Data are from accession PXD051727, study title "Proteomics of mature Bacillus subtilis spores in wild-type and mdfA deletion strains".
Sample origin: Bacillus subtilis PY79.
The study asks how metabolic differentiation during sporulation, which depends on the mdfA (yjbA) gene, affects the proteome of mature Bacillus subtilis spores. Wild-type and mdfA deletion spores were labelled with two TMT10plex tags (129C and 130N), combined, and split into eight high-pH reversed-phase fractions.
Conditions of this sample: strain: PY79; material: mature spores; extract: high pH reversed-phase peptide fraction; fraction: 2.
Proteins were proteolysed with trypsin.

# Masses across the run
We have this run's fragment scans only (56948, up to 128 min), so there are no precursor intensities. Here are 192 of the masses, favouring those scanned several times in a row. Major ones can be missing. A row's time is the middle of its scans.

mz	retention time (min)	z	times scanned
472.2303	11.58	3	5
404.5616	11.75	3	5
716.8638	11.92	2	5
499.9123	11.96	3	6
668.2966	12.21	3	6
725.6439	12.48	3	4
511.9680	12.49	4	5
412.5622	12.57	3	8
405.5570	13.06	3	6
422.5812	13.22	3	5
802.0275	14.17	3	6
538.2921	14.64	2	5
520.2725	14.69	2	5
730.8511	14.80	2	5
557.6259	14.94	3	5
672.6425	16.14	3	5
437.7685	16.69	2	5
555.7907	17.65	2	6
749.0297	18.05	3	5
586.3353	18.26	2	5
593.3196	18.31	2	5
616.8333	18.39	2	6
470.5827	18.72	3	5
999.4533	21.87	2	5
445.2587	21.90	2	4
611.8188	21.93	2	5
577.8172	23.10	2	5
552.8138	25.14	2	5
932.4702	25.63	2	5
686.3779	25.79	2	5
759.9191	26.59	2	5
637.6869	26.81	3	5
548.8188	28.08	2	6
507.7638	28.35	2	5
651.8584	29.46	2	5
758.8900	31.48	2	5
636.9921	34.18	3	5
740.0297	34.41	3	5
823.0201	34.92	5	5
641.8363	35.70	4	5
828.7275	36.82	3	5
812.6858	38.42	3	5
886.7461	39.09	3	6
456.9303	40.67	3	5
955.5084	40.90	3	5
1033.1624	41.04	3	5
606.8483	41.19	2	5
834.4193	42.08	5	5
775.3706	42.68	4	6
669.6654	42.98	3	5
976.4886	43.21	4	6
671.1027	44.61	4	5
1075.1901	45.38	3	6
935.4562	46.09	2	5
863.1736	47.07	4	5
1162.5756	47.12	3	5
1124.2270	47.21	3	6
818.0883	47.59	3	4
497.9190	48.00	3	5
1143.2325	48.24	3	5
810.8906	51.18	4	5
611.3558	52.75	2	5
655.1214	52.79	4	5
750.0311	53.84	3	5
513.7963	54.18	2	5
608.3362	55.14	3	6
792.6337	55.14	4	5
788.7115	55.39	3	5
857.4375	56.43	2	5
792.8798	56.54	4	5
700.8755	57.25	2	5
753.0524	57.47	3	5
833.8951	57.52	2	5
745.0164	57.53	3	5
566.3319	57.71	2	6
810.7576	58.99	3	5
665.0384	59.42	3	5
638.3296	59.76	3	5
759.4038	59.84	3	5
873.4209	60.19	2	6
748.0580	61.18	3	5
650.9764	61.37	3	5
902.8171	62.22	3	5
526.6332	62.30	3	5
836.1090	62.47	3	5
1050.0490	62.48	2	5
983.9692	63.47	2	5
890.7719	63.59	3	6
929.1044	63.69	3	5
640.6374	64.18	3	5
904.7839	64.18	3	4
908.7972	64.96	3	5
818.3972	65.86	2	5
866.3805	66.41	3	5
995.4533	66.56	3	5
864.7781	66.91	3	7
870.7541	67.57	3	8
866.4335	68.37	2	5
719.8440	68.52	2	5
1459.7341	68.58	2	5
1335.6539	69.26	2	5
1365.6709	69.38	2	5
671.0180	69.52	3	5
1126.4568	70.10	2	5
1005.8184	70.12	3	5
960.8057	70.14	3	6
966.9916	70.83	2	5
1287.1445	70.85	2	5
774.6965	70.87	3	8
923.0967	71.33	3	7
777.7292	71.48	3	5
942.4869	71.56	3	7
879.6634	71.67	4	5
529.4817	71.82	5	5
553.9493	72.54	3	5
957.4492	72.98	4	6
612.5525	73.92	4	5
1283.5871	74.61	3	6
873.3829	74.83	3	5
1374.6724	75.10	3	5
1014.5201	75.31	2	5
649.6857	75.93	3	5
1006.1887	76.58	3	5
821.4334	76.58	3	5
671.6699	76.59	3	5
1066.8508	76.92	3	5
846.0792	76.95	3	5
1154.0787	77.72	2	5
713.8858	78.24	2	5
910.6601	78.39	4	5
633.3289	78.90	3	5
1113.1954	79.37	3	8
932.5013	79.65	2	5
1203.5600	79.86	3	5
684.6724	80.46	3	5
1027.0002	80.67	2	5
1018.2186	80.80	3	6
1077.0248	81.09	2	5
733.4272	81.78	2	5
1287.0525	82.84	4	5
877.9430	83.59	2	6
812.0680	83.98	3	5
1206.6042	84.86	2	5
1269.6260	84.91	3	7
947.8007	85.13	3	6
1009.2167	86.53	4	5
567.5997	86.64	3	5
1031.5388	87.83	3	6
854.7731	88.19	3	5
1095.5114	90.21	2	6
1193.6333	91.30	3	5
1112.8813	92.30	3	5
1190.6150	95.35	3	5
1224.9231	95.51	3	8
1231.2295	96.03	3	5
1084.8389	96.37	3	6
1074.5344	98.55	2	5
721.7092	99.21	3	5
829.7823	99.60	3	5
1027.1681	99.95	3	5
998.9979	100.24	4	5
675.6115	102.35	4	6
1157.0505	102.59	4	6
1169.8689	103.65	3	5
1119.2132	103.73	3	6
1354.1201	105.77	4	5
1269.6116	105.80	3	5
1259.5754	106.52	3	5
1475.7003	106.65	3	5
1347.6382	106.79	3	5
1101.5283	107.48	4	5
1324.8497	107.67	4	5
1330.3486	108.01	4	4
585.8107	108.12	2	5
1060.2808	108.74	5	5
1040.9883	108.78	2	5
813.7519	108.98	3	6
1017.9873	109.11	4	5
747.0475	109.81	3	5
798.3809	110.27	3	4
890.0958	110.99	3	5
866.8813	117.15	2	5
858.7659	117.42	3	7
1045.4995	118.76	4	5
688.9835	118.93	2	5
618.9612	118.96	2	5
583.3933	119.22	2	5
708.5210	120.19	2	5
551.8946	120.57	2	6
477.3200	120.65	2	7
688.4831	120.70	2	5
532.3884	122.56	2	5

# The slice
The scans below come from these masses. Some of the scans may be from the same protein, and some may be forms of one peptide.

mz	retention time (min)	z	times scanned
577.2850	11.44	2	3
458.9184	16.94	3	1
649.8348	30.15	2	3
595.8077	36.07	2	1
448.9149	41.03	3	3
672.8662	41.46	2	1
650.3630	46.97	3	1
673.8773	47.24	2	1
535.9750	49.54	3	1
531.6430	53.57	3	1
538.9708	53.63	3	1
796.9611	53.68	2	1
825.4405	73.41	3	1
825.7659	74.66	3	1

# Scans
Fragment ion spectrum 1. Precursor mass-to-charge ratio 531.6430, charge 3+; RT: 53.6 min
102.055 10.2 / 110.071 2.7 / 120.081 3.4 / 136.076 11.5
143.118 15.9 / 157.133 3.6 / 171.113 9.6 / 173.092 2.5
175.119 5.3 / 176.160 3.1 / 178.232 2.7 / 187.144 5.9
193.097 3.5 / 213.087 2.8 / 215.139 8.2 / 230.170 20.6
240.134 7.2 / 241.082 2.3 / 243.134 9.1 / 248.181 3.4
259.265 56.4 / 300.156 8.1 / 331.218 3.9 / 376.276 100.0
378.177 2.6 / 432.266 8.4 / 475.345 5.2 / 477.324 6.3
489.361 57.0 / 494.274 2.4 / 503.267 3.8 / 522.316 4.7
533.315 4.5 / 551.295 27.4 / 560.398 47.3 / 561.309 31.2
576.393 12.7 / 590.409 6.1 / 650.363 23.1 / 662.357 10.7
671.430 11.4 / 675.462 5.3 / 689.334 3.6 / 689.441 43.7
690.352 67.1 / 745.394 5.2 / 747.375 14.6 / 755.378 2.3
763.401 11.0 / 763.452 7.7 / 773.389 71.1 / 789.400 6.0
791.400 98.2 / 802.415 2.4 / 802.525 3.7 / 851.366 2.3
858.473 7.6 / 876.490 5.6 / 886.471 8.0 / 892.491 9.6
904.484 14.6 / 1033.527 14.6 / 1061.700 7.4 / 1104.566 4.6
Match: [+229.1629]-TTEETIEAIK[+229.1629] 0.99
Explained peaks: 102.055: imm. E, 187.144: internal TI-CO, 215.139: internal TI, 230.170: whole tag, 243.134: internal IE, 331.218: b1, 376.276: y1, 432.266: b2, 489.361: y2, 533.315: a3, 560.398: y3, 561.309: b3, 662.357: a4, 671.430: y4-H2O, 689.441: y4, 690.352: b4, 763.401: a5, 773.389: b5-H2O, 791.400: b5, 802.525: y5, 876.490: a6, 886.471: b6-H2O, 904.484: b6, 1033.527: b7, 1104.566: b8

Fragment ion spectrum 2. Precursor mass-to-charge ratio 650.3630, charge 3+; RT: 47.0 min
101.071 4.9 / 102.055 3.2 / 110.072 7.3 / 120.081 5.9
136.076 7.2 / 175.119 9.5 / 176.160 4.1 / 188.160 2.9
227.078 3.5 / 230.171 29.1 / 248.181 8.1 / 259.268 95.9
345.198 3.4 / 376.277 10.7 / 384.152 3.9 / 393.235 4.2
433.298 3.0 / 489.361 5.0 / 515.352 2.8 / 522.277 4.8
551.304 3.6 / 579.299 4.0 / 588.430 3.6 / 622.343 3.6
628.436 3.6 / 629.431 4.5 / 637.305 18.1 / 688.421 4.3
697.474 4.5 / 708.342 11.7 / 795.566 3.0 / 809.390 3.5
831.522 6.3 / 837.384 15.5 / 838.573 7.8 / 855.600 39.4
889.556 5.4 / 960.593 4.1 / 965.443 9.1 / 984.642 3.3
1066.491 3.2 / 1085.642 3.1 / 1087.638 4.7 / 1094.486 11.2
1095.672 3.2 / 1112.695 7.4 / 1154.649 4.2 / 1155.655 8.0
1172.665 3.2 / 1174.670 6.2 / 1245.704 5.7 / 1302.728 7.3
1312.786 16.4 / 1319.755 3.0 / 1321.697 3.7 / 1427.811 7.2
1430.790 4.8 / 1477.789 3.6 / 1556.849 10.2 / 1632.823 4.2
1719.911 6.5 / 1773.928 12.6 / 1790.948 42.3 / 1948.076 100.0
Match: [+229.1629]-YEDAEQEPLLK[+229.1629]R 0.99
Explained peaks: 101.071: imm. Q, 102.055: imm. E, 136.076: imm. Y, 175.119: y1, 230.171: whole tag, 393.235: b1, 515.352: y2-NH3, 522.277: b2, 628.436: y3-NH3, 637.305: b3, 708.342: b4, 809.390: a5, 837.384: b5, 838.573: y5-NH3, 855.600: y5, 965.443: b6, 984.642: y6, 1066.491: a7, 1094.486: b7, 1095.672: y7-NH3, 1112.695: y7, 1312.786: y9, 1427.811: y10, 1556.849: y11

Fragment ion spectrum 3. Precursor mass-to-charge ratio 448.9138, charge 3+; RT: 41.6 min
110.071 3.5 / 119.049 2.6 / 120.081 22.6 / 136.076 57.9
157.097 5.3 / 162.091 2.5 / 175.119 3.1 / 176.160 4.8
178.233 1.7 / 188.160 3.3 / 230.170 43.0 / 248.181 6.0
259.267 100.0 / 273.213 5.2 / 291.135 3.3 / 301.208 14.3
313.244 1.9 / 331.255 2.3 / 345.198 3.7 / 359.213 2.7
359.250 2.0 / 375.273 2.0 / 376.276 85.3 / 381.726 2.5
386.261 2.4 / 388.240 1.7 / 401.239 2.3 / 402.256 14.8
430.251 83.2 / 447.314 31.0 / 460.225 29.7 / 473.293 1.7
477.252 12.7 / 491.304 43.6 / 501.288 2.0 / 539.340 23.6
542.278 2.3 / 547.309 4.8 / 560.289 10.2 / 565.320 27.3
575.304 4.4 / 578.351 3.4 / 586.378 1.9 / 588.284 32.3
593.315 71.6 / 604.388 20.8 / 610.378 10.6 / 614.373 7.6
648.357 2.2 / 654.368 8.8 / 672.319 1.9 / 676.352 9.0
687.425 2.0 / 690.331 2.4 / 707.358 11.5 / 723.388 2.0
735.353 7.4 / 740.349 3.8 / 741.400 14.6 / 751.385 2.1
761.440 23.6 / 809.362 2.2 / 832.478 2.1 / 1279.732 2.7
Match: [+229.1629]-DDQFYAK[+229.1629] 0.90 / [+229.1629]-AEYM[+15.9949]LDK[+229.1629] selected as M+1 0.05
More than one peptide fits the precursor and some of the fragments.
Explained peaks (best match): 120.081: imm. F, 136.076: imm. Y, 230.170: whole tag, 345.198: b1, 359.250: y1-NH3, 376.276: y1, 447.314: y2, 460.225: b2, 560.289: a3, 588.284: b3, 610.378: y3, 707.358: a4, 735.353: b4

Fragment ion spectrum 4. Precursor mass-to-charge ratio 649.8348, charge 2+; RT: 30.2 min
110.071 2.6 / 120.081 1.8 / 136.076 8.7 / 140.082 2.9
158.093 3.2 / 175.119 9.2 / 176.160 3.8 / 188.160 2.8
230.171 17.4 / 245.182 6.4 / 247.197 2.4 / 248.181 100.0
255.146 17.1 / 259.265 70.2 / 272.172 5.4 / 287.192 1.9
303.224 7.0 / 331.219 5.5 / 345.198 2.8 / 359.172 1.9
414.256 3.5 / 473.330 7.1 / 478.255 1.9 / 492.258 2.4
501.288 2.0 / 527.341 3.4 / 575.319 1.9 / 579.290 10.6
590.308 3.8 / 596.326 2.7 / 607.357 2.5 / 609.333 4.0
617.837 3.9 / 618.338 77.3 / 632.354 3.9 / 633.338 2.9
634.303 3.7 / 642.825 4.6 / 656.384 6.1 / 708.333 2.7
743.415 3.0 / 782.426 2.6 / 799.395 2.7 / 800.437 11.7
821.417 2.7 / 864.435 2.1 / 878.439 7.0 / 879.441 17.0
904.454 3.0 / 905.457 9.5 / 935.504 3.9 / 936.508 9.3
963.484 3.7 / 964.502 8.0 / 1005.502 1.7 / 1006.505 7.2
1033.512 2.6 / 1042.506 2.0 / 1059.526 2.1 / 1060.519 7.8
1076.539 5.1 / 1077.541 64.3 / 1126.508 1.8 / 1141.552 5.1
Match: [+229.1629]-TM[+15.9949]IESGYPR 0.90
Explained peaks: 136.076: imm. Y, 158.093: y1-NH3, 175.119: y1, 230.171: whole tag, 255.146: y2-NH3, 272.172: y2, 303.224: a1, 331.219: b1, 414.256: b2-CH4SO, 478.255: b2, 492.258: y4, 527.341: b3-CH4SO, 579.290: y5, 617.837: p-CH4SO++, 656.384: b4-CH4SO, 708.333: y6, 743.415: b5-CH4SO, 800.437: b6-CH4SO, 821.417: y7, 864.435: b6, 904.454: y8-CH4SO

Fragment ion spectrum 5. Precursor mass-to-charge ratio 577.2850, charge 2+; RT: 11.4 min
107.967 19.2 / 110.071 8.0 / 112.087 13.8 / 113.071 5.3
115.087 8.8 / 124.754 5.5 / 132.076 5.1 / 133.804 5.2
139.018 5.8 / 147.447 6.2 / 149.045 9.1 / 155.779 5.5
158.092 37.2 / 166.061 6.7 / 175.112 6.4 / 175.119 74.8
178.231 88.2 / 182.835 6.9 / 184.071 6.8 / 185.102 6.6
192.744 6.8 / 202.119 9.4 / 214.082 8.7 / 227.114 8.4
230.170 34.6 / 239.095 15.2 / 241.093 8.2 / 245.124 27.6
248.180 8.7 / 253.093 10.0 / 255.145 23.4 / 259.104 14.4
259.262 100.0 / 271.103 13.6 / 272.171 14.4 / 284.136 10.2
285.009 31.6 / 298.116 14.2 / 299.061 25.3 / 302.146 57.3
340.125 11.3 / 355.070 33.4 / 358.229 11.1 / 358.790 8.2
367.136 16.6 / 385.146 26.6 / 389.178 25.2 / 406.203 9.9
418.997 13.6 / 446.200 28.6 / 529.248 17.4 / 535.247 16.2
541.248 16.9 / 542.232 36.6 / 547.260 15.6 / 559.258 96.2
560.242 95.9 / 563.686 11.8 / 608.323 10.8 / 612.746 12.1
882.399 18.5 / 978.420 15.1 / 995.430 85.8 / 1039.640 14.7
Match: [+229.1629]-QYSC[+57.0215]NPR 0.85 / other 0.15
Explained peaks: 112.087: imm. R-NH3, 158.092: y1-NH3, 175.119: y1, 230.170: whole tag, 255.145: y2-NH3, 272.171: y2, 358.229: b1, 608.323: b3, 882.399: b5

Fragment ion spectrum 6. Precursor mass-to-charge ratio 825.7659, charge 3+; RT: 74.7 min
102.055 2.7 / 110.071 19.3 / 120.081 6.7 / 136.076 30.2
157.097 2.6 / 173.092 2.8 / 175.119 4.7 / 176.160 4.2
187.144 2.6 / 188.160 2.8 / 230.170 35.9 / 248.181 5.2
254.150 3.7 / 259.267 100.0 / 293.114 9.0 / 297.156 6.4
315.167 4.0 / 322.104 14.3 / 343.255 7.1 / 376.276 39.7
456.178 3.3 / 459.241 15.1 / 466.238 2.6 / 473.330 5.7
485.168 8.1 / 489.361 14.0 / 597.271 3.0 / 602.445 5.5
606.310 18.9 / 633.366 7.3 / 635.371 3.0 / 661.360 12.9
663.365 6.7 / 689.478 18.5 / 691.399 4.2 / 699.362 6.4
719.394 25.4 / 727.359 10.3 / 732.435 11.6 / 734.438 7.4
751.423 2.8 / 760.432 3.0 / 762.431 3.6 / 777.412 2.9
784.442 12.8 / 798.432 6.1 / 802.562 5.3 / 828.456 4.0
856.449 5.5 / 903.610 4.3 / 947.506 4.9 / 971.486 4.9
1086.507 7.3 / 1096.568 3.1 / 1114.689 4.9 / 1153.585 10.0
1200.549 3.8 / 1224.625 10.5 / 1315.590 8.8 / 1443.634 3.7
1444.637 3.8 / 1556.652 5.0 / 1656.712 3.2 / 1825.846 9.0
Match: [+229.1629]-NDFLHN[+0.9840]DNNEETISLIK[+229.1629] 0.99
Explained peaks: 102.055: imm. E, 110.071: imm. H, 120.081: imm. F, 230.170: whole tag, 376.276: y1, 459.241: b2, 489.361: y2, 602.445: y3, 606.310: b3, 689.478: y4, 691.399: a4, 719.394: b4, 802.562: y5, 828.456: a5, 856.449: b5, 903.610: y6, 971.486: b6, 1086.507: b7, 1200.549: b8, 1443.634: b10, 1444.637: b10 iso1, 1656.712: b12-NH3

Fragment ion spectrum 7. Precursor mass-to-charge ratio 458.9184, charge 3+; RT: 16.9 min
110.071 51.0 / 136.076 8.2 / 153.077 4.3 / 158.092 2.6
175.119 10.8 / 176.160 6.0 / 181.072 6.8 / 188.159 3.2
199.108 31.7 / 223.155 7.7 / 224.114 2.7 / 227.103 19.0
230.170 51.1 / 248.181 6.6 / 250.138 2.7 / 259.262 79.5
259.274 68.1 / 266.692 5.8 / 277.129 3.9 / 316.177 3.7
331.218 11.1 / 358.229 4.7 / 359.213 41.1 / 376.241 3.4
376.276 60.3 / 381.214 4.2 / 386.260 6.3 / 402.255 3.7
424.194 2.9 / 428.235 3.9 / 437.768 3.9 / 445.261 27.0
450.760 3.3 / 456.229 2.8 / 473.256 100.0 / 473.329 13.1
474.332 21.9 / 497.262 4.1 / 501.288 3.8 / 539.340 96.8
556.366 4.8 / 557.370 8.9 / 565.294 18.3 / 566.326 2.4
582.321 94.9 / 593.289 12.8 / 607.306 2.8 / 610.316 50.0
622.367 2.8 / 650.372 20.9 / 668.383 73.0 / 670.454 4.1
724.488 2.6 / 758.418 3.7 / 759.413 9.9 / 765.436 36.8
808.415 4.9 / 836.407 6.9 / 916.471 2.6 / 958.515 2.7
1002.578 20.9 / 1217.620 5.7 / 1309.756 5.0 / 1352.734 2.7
Match: [+229.1629]-ENHPEYK[+229.1629] 0.99
Explained peaks: 110.071: imm. H, 136.076: imm. Y, 199.108: internal PE-CO, 227.103: internal PE, 230.170: whole tag, 331.218: a1, 359.213: b1, 376.276: y1, 445.261: a2, 456.229: b2-NH3, 473.256: b2, 539.340: y2, 582.321: a3, 593.289: b3-NH3, 610.316: b3, 650.372: y3-H2O, 668.383: y3, 765.436: y4, 808.415: a5, 836.407: b5

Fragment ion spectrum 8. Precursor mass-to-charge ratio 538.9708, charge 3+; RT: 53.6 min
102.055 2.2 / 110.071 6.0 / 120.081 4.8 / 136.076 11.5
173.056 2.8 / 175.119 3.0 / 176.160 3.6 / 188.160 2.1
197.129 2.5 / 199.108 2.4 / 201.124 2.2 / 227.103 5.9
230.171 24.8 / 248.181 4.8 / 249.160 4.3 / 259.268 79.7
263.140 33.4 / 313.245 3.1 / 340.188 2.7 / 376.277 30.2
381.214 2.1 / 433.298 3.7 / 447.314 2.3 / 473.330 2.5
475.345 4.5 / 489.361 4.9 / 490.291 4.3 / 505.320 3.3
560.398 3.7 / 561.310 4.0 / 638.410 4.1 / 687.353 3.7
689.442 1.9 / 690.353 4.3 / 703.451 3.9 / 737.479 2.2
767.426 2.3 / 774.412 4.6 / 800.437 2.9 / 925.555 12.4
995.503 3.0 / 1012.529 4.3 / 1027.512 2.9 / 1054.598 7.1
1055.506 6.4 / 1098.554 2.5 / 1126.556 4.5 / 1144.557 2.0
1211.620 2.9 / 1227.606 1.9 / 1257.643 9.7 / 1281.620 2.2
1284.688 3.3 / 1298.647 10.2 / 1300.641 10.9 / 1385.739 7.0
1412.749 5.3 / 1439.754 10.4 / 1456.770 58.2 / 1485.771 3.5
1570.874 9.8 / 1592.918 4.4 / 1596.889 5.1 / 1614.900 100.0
Match: [+229.1629]-TTEETIEAIK[+229.1629] + a sodium ion in place of a proton (+21.982 Da) (site open) 0.40 / other 0.60
Explained peaks: 102.055: imm. E, 230.171: whole tag, 376.277: y1, 489.361: y2, 560.398: y3, 561.310: b3, 690.353: b4, 925.555: y6, 1027.512: a7, 1054.598: y7, 1055.506: b7, 1098.554: a8, 1126.556: b8, 1284.688: y9, 1614.900: p

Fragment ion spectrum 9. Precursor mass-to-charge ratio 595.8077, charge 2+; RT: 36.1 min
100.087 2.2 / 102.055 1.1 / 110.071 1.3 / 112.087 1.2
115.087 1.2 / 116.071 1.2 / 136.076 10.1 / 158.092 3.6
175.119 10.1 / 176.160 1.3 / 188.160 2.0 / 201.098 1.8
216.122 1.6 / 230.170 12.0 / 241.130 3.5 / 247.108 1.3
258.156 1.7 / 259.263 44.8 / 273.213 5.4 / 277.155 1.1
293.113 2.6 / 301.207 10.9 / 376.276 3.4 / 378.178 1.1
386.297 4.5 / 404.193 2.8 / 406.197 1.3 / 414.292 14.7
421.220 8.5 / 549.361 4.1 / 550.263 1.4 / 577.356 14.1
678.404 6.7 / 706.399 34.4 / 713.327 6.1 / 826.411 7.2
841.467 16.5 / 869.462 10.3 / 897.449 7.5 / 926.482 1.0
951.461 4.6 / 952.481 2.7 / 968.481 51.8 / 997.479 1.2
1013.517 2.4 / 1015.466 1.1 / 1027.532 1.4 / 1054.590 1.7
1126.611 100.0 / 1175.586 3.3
Match: [+229.1629]-AIYEYM[+15.9949]R 0.99
Explained peaks: 102.055: imm. E, 112.087: imm. R-NH3, 136.076: imm. Y, 158.092: y1-NH3, 175.119: y1, 230.170: whole tag, 258.156: y2-CH4SO, 273.213: a1, 301.207: b1, 386.297: a2, 406.197: internal IYE, 414.292: b2, 421.220: y3-CH4SO, 549.361: a3, 550.263: y4-CH4SO, 577.356: b3, 678.404: a4, 706.399: b4, 713.327: y5-CH4SO, 826.411: y6-CH4SO, 841.467: a5, 869.462: b5

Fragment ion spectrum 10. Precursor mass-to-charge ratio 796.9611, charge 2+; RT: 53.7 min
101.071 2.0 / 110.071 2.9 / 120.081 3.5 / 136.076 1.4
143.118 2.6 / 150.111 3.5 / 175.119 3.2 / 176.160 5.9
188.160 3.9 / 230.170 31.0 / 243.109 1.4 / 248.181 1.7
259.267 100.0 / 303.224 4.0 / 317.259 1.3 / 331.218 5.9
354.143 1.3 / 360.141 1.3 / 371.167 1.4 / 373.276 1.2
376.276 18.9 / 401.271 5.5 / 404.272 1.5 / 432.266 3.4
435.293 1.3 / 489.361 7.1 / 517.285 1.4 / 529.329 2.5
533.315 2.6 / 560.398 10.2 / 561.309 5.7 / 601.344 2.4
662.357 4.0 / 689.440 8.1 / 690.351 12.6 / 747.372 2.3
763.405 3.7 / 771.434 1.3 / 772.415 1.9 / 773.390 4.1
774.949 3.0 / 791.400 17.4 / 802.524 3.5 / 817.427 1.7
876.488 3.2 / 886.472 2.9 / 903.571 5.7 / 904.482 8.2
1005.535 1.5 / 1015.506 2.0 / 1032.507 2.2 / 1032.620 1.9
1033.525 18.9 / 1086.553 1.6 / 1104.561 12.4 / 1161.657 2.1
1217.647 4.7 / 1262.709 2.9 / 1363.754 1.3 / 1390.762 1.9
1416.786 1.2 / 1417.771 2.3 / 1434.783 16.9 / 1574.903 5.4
Same neutral mass as scan 1, at another charge and at about the same time. Recurring here: that scan's b6, b7, b8, y1, y2, y3, y4 and y5.
Match: [+229.1629]-TTEETIEAIK[+229.1629] 0.99
Explained peaks: 230.170: whole tag, 303.224: a1, 331.218: b1, 360.141: internal TEE, 376.276: y1, 404.272: a2, 432.266: b2, 489.361: y2, 533.315: a3, 560.398: y3, 561.309: b3, 662.357: a4, 689.440: y4, 690.351: b4, 763.405: a5, 773.390: b5-H2O, 791.400: b5, 802.524: y5, 876.488: a6, 886.472: b6-H2O, 903.571: y6, 904.482: b6, 1005.535: a7, 1015.506: b7-H2O, 1032.620: y7, 1033.525: b7, 1086.553: b8-H2O, 1104.561: b8, 1161.657: y8, 1217.647: b9, 1262.709: y9

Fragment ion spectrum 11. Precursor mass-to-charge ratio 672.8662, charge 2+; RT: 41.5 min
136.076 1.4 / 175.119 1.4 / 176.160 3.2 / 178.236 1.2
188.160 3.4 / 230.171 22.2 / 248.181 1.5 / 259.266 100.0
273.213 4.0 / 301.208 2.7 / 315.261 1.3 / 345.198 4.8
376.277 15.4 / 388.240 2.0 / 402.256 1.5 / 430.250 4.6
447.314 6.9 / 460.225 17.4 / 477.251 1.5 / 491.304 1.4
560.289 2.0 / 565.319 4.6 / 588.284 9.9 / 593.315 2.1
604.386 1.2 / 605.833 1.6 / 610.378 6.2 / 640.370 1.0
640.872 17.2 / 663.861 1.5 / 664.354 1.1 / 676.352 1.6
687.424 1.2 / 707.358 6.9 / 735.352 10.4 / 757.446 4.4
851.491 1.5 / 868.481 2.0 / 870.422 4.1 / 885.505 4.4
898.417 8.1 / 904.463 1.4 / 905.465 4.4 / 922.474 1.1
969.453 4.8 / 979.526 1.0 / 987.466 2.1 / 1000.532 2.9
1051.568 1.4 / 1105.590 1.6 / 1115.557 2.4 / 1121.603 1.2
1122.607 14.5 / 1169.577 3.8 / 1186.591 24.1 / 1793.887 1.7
The same neutral mass as scan 3, in a different charge state and at about the same time. Shared peaks include scan 3's b1, b2, b3, b4, y1, y2 and y3.
Match: [+229.1629]-DDQFYAK[+229.1629] 0.99
Explained peaks: 136.076: imm. Y, 230.171: whole tag, 345.198: b1, 376.277: y1, 447.314: y2, 460.225: b2, 560.289: a3, 588.284: b3, 610.378: y3, 663.861: p-H2O++, 664.354: p-NH3++, 707.358: a4, 735.352: b4, 757.446: y4, 868.481: y5-NH3, 870.422: a5, 885.505: y5, 898.417: b5, 969.453: b6, 1000.532: y6

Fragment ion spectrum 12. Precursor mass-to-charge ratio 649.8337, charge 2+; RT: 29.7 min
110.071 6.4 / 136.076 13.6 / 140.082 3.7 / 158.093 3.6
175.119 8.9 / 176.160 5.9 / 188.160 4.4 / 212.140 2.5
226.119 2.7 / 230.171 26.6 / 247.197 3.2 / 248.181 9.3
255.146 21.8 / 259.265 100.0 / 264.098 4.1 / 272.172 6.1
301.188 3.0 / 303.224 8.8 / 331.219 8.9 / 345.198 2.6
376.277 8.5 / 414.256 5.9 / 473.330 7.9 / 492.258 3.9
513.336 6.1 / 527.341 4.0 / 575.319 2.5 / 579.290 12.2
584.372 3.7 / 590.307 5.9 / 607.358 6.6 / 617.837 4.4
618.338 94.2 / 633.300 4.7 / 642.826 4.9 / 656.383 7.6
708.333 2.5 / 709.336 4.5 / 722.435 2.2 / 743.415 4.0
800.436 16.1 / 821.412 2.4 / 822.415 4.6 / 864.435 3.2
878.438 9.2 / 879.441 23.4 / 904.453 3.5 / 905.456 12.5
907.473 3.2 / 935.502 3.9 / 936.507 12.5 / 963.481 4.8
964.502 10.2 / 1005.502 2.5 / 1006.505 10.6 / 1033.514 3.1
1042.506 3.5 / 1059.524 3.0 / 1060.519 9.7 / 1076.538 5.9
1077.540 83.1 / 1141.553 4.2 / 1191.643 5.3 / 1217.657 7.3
The same precursor as scan 4 and at about the same time. The peaks in common include that scan's b1, b6, y1, y2, y4, y5, y6 and y7.
Match: [+229.1629]-TM[+15.9949]IESGYPR 0.90
Explained peaks: 136.076: imm. Y, 158.093: y1-NH3, 175.119: y1, 230.171: whole tag, 255.146: y2-NH3, 272.172: y2, 303.224: a1, 331.219: b1, 414.256: b2-CH4SO, 492.258: y4, 527.341: b3-CH4SO, 579.290: y5, 617.837: p-CH4SO++, 656.383: b4-CH4SO, 708.333: y6, 743.415: b5-CH4SO, 800.436: b6-CH4SO, 821.412: y7, 864.435: b6, 904.453: y8-CH4SO

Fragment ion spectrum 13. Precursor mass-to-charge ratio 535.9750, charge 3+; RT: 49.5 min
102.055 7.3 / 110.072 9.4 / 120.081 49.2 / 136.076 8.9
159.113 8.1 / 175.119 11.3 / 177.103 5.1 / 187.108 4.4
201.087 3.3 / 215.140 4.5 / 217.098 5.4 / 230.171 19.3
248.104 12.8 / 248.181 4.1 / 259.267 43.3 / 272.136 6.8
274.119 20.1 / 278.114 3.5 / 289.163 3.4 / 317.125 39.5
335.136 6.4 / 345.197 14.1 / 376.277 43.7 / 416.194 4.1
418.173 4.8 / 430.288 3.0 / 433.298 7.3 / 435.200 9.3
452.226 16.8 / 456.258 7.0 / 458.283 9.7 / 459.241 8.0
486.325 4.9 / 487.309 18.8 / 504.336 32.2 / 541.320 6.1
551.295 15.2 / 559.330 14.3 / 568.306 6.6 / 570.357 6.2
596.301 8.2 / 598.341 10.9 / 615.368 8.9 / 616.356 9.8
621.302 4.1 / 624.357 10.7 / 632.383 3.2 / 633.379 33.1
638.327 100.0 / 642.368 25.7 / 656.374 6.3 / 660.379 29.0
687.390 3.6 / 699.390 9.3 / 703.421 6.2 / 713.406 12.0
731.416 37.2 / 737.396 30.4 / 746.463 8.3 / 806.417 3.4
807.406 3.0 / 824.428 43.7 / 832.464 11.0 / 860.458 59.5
Match: [+229.1629]-DLTTAEIEQK[+229.1629] 0.99
Explained peaks: 102.055: imm. E, 230.171: whole tag, 345.197: b1, 376.277: y1, 430.288: a2, 458.283: b2, 486.325: y2-H2O, 487.309: y2-NH3, 504.336: y2, 541.320: b3-H2O, 559.330: b3, 615.368: y3-H2O, 616.356: y3-NH3, 632.383: a4, 633.379: y3, 642.368: b4-H2O, 660.379: b4, 703.421: a5, 713.406: b5-H2O, 731.416: b5, 746.463: y4, 832.464: a6, 860.458: b6

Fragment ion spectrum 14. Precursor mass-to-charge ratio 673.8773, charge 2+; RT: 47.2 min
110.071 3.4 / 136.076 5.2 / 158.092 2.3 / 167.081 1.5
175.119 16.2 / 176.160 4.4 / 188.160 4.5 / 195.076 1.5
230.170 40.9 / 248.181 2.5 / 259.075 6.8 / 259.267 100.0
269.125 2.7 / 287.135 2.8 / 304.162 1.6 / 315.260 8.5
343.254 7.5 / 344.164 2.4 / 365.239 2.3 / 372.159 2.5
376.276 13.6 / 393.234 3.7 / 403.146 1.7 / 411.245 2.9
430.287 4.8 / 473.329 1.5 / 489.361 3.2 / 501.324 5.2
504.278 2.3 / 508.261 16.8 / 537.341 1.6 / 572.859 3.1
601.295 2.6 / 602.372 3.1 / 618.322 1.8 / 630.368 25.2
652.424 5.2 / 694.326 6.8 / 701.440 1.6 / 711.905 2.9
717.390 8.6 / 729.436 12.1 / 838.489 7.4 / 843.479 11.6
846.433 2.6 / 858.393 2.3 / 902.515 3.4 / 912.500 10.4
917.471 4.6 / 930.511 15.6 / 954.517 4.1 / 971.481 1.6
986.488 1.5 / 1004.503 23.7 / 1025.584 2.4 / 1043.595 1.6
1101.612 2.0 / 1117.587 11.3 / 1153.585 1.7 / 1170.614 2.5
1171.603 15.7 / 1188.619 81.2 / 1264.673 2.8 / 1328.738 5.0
Match: [+229.1629]-LSAEVNSIER 0.99
Explained peaks: 158.092: y1-NH3, 175.119: y1, 230.170: whole tag, 287.135: y2-NH3, 304.162: y2, 315.260: a1, 343.254: b1, 430.287: b2, 473.329: a3, 501.324: b3, 504.278: y4, 601.295: y5-NH3, 602.372: a4, 618.322: y5, 630.368: b4, 701.440: a5, 717.390: y6, 729.436: b5, 843.479: b6, 846.433: y7, 902.515: a7, 912.500: b7-H2O, 917.471: y8, 930.511: b7, 986.488: y9-H2O, 1004.503: y9, 1025.584: b8-H2O, 1043.595: b8

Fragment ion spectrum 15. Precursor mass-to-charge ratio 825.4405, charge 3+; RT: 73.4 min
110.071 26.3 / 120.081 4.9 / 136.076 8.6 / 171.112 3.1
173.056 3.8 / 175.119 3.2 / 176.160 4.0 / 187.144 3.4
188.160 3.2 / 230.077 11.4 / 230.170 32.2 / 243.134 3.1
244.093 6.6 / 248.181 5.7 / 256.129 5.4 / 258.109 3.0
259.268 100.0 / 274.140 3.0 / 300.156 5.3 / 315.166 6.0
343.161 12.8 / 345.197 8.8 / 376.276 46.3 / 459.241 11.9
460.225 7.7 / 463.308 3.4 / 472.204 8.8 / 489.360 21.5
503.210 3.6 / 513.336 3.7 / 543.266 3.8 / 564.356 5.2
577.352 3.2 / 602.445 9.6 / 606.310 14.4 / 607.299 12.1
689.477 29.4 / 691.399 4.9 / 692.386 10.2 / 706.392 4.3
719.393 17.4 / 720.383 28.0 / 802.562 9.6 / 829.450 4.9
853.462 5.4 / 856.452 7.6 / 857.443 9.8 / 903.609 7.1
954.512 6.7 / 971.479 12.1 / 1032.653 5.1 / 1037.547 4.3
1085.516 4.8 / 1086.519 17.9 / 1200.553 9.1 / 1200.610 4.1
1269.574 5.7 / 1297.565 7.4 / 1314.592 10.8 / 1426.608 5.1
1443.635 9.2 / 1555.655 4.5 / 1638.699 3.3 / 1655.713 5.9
Compared with scan 6, this peptide measures about 0.98 Da lighter. The peaks in common include that scan's b4, b5, y1, y2, y3, y4, y5 and y6. Shifted by that mass: that scan's b7 to 1085.516.
Match: [+229.1629]-NDFLHNDNNEETISLIK[+229.1629] 0.90
Explained peaks: 110.071: imm. H, 120.081: imm. F, 230.170: whole tag, 376.276: y1, 459.241: b2, 489.360: y2, 543.266: b7++, 602.445: y3, 606.310: b3, 689.477: y4, 691.399: a4, 719.393: b4, 802.562: y5, 856.452: b5, 903.609: y6, 1032.653: y7, 1085.516: b7, 1655.713: b12-NH3

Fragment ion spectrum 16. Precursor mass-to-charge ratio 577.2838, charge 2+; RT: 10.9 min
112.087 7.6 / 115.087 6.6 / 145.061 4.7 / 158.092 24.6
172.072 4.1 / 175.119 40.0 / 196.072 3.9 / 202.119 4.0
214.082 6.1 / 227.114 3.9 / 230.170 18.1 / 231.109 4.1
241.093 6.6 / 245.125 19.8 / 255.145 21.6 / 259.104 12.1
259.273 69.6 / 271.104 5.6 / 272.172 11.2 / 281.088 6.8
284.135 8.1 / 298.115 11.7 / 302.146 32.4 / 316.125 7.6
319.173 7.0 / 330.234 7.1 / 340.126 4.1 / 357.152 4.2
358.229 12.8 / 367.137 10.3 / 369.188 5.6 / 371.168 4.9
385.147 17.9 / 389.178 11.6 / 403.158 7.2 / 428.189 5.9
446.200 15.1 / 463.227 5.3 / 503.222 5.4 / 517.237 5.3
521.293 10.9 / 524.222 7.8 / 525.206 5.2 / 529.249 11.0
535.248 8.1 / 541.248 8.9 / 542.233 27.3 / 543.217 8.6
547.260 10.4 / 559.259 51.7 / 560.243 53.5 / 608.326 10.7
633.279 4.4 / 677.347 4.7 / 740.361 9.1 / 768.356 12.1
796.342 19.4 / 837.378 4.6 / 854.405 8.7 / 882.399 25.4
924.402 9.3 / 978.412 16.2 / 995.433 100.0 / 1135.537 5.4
Same precursor as scan 5. Shared peaks include scan 5's b1, b3, b5, y1 and y2.
Match: [+229.1629]-QYSC[+57.0215]NPR 0.99
Explained peaks: 112.087: imm. R-NH3, 158.092: y1-NH3, 175.119: y1, 230.170: whole tag, 255.145: y2-NH3, 272.172: y2, 330.234: a1, 358.229: b1, 369.188: y3-NH3, 521.293: b2, 608.326: b3, 633.279: y5, 740.361: a4, 768.356: b4, 796.342: y6, 854.405: a5, 882.399: b5

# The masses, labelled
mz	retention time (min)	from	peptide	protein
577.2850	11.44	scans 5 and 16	[+229.1629]-QYSC[+57.0215]NPR	tagF
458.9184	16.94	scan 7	[+229.1629]-ENHPEYK[+229.1629]	tagF
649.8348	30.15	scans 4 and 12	[+229.1629]-TM[+15.9949]IESGYPR	tagF
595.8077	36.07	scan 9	[+229.1629]-AIYEYM[+15.9949]R	tagF
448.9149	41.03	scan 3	[+229.1629]-DDQFYAK[+229.1629]	tagF
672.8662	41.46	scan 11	[+229.1629]-DDQFYAK[+229.1629]	tagF
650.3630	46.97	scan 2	[+229.1629]-YEDAEQEPLLK[+229.1629]R	tagF
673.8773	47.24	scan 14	[+229.1629]-LSAEVNSIER	tagF
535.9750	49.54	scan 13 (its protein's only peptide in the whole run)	[+229.1629]-DLTTAEIEQK[+229.1629]	rpmC (rests on one peptide)
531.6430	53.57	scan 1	[+229.1629]-TTEETIEAIK[+229.1629]	tagF
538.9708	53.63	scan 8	[+229.1629]-TTEETIEAIK[+229.1629], carrying a sodium ion in place of a proton (+21.982 Da) at an undetermined site (only a guess)	tagF, if the peptide is right
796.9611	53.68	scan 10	[+229.1629]-TTEETIEAIK[+229.1629]	tagF
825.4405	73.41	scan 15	[+229.1629]-NDFLHNDNNEETISLIK[+229.1629]	tagF
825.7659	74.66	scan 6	[+229.1629]-NDFLHN[+0.9840]DNNEETISLIK[+229.1629]	tagF

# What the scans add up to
- Scans 1, 2, 3, 4, 5, 6, 7, 9, 10, 11, 12, 14, 15 and 16: 9 peptides of Teichoic acid poly(glycerol phosphate) polymerase (tagF, P13485). These scans cover residues 118-139, 393-413, 532-557, 577-583 and 697-706 of its 746 residues. Scan 8 may belong here too.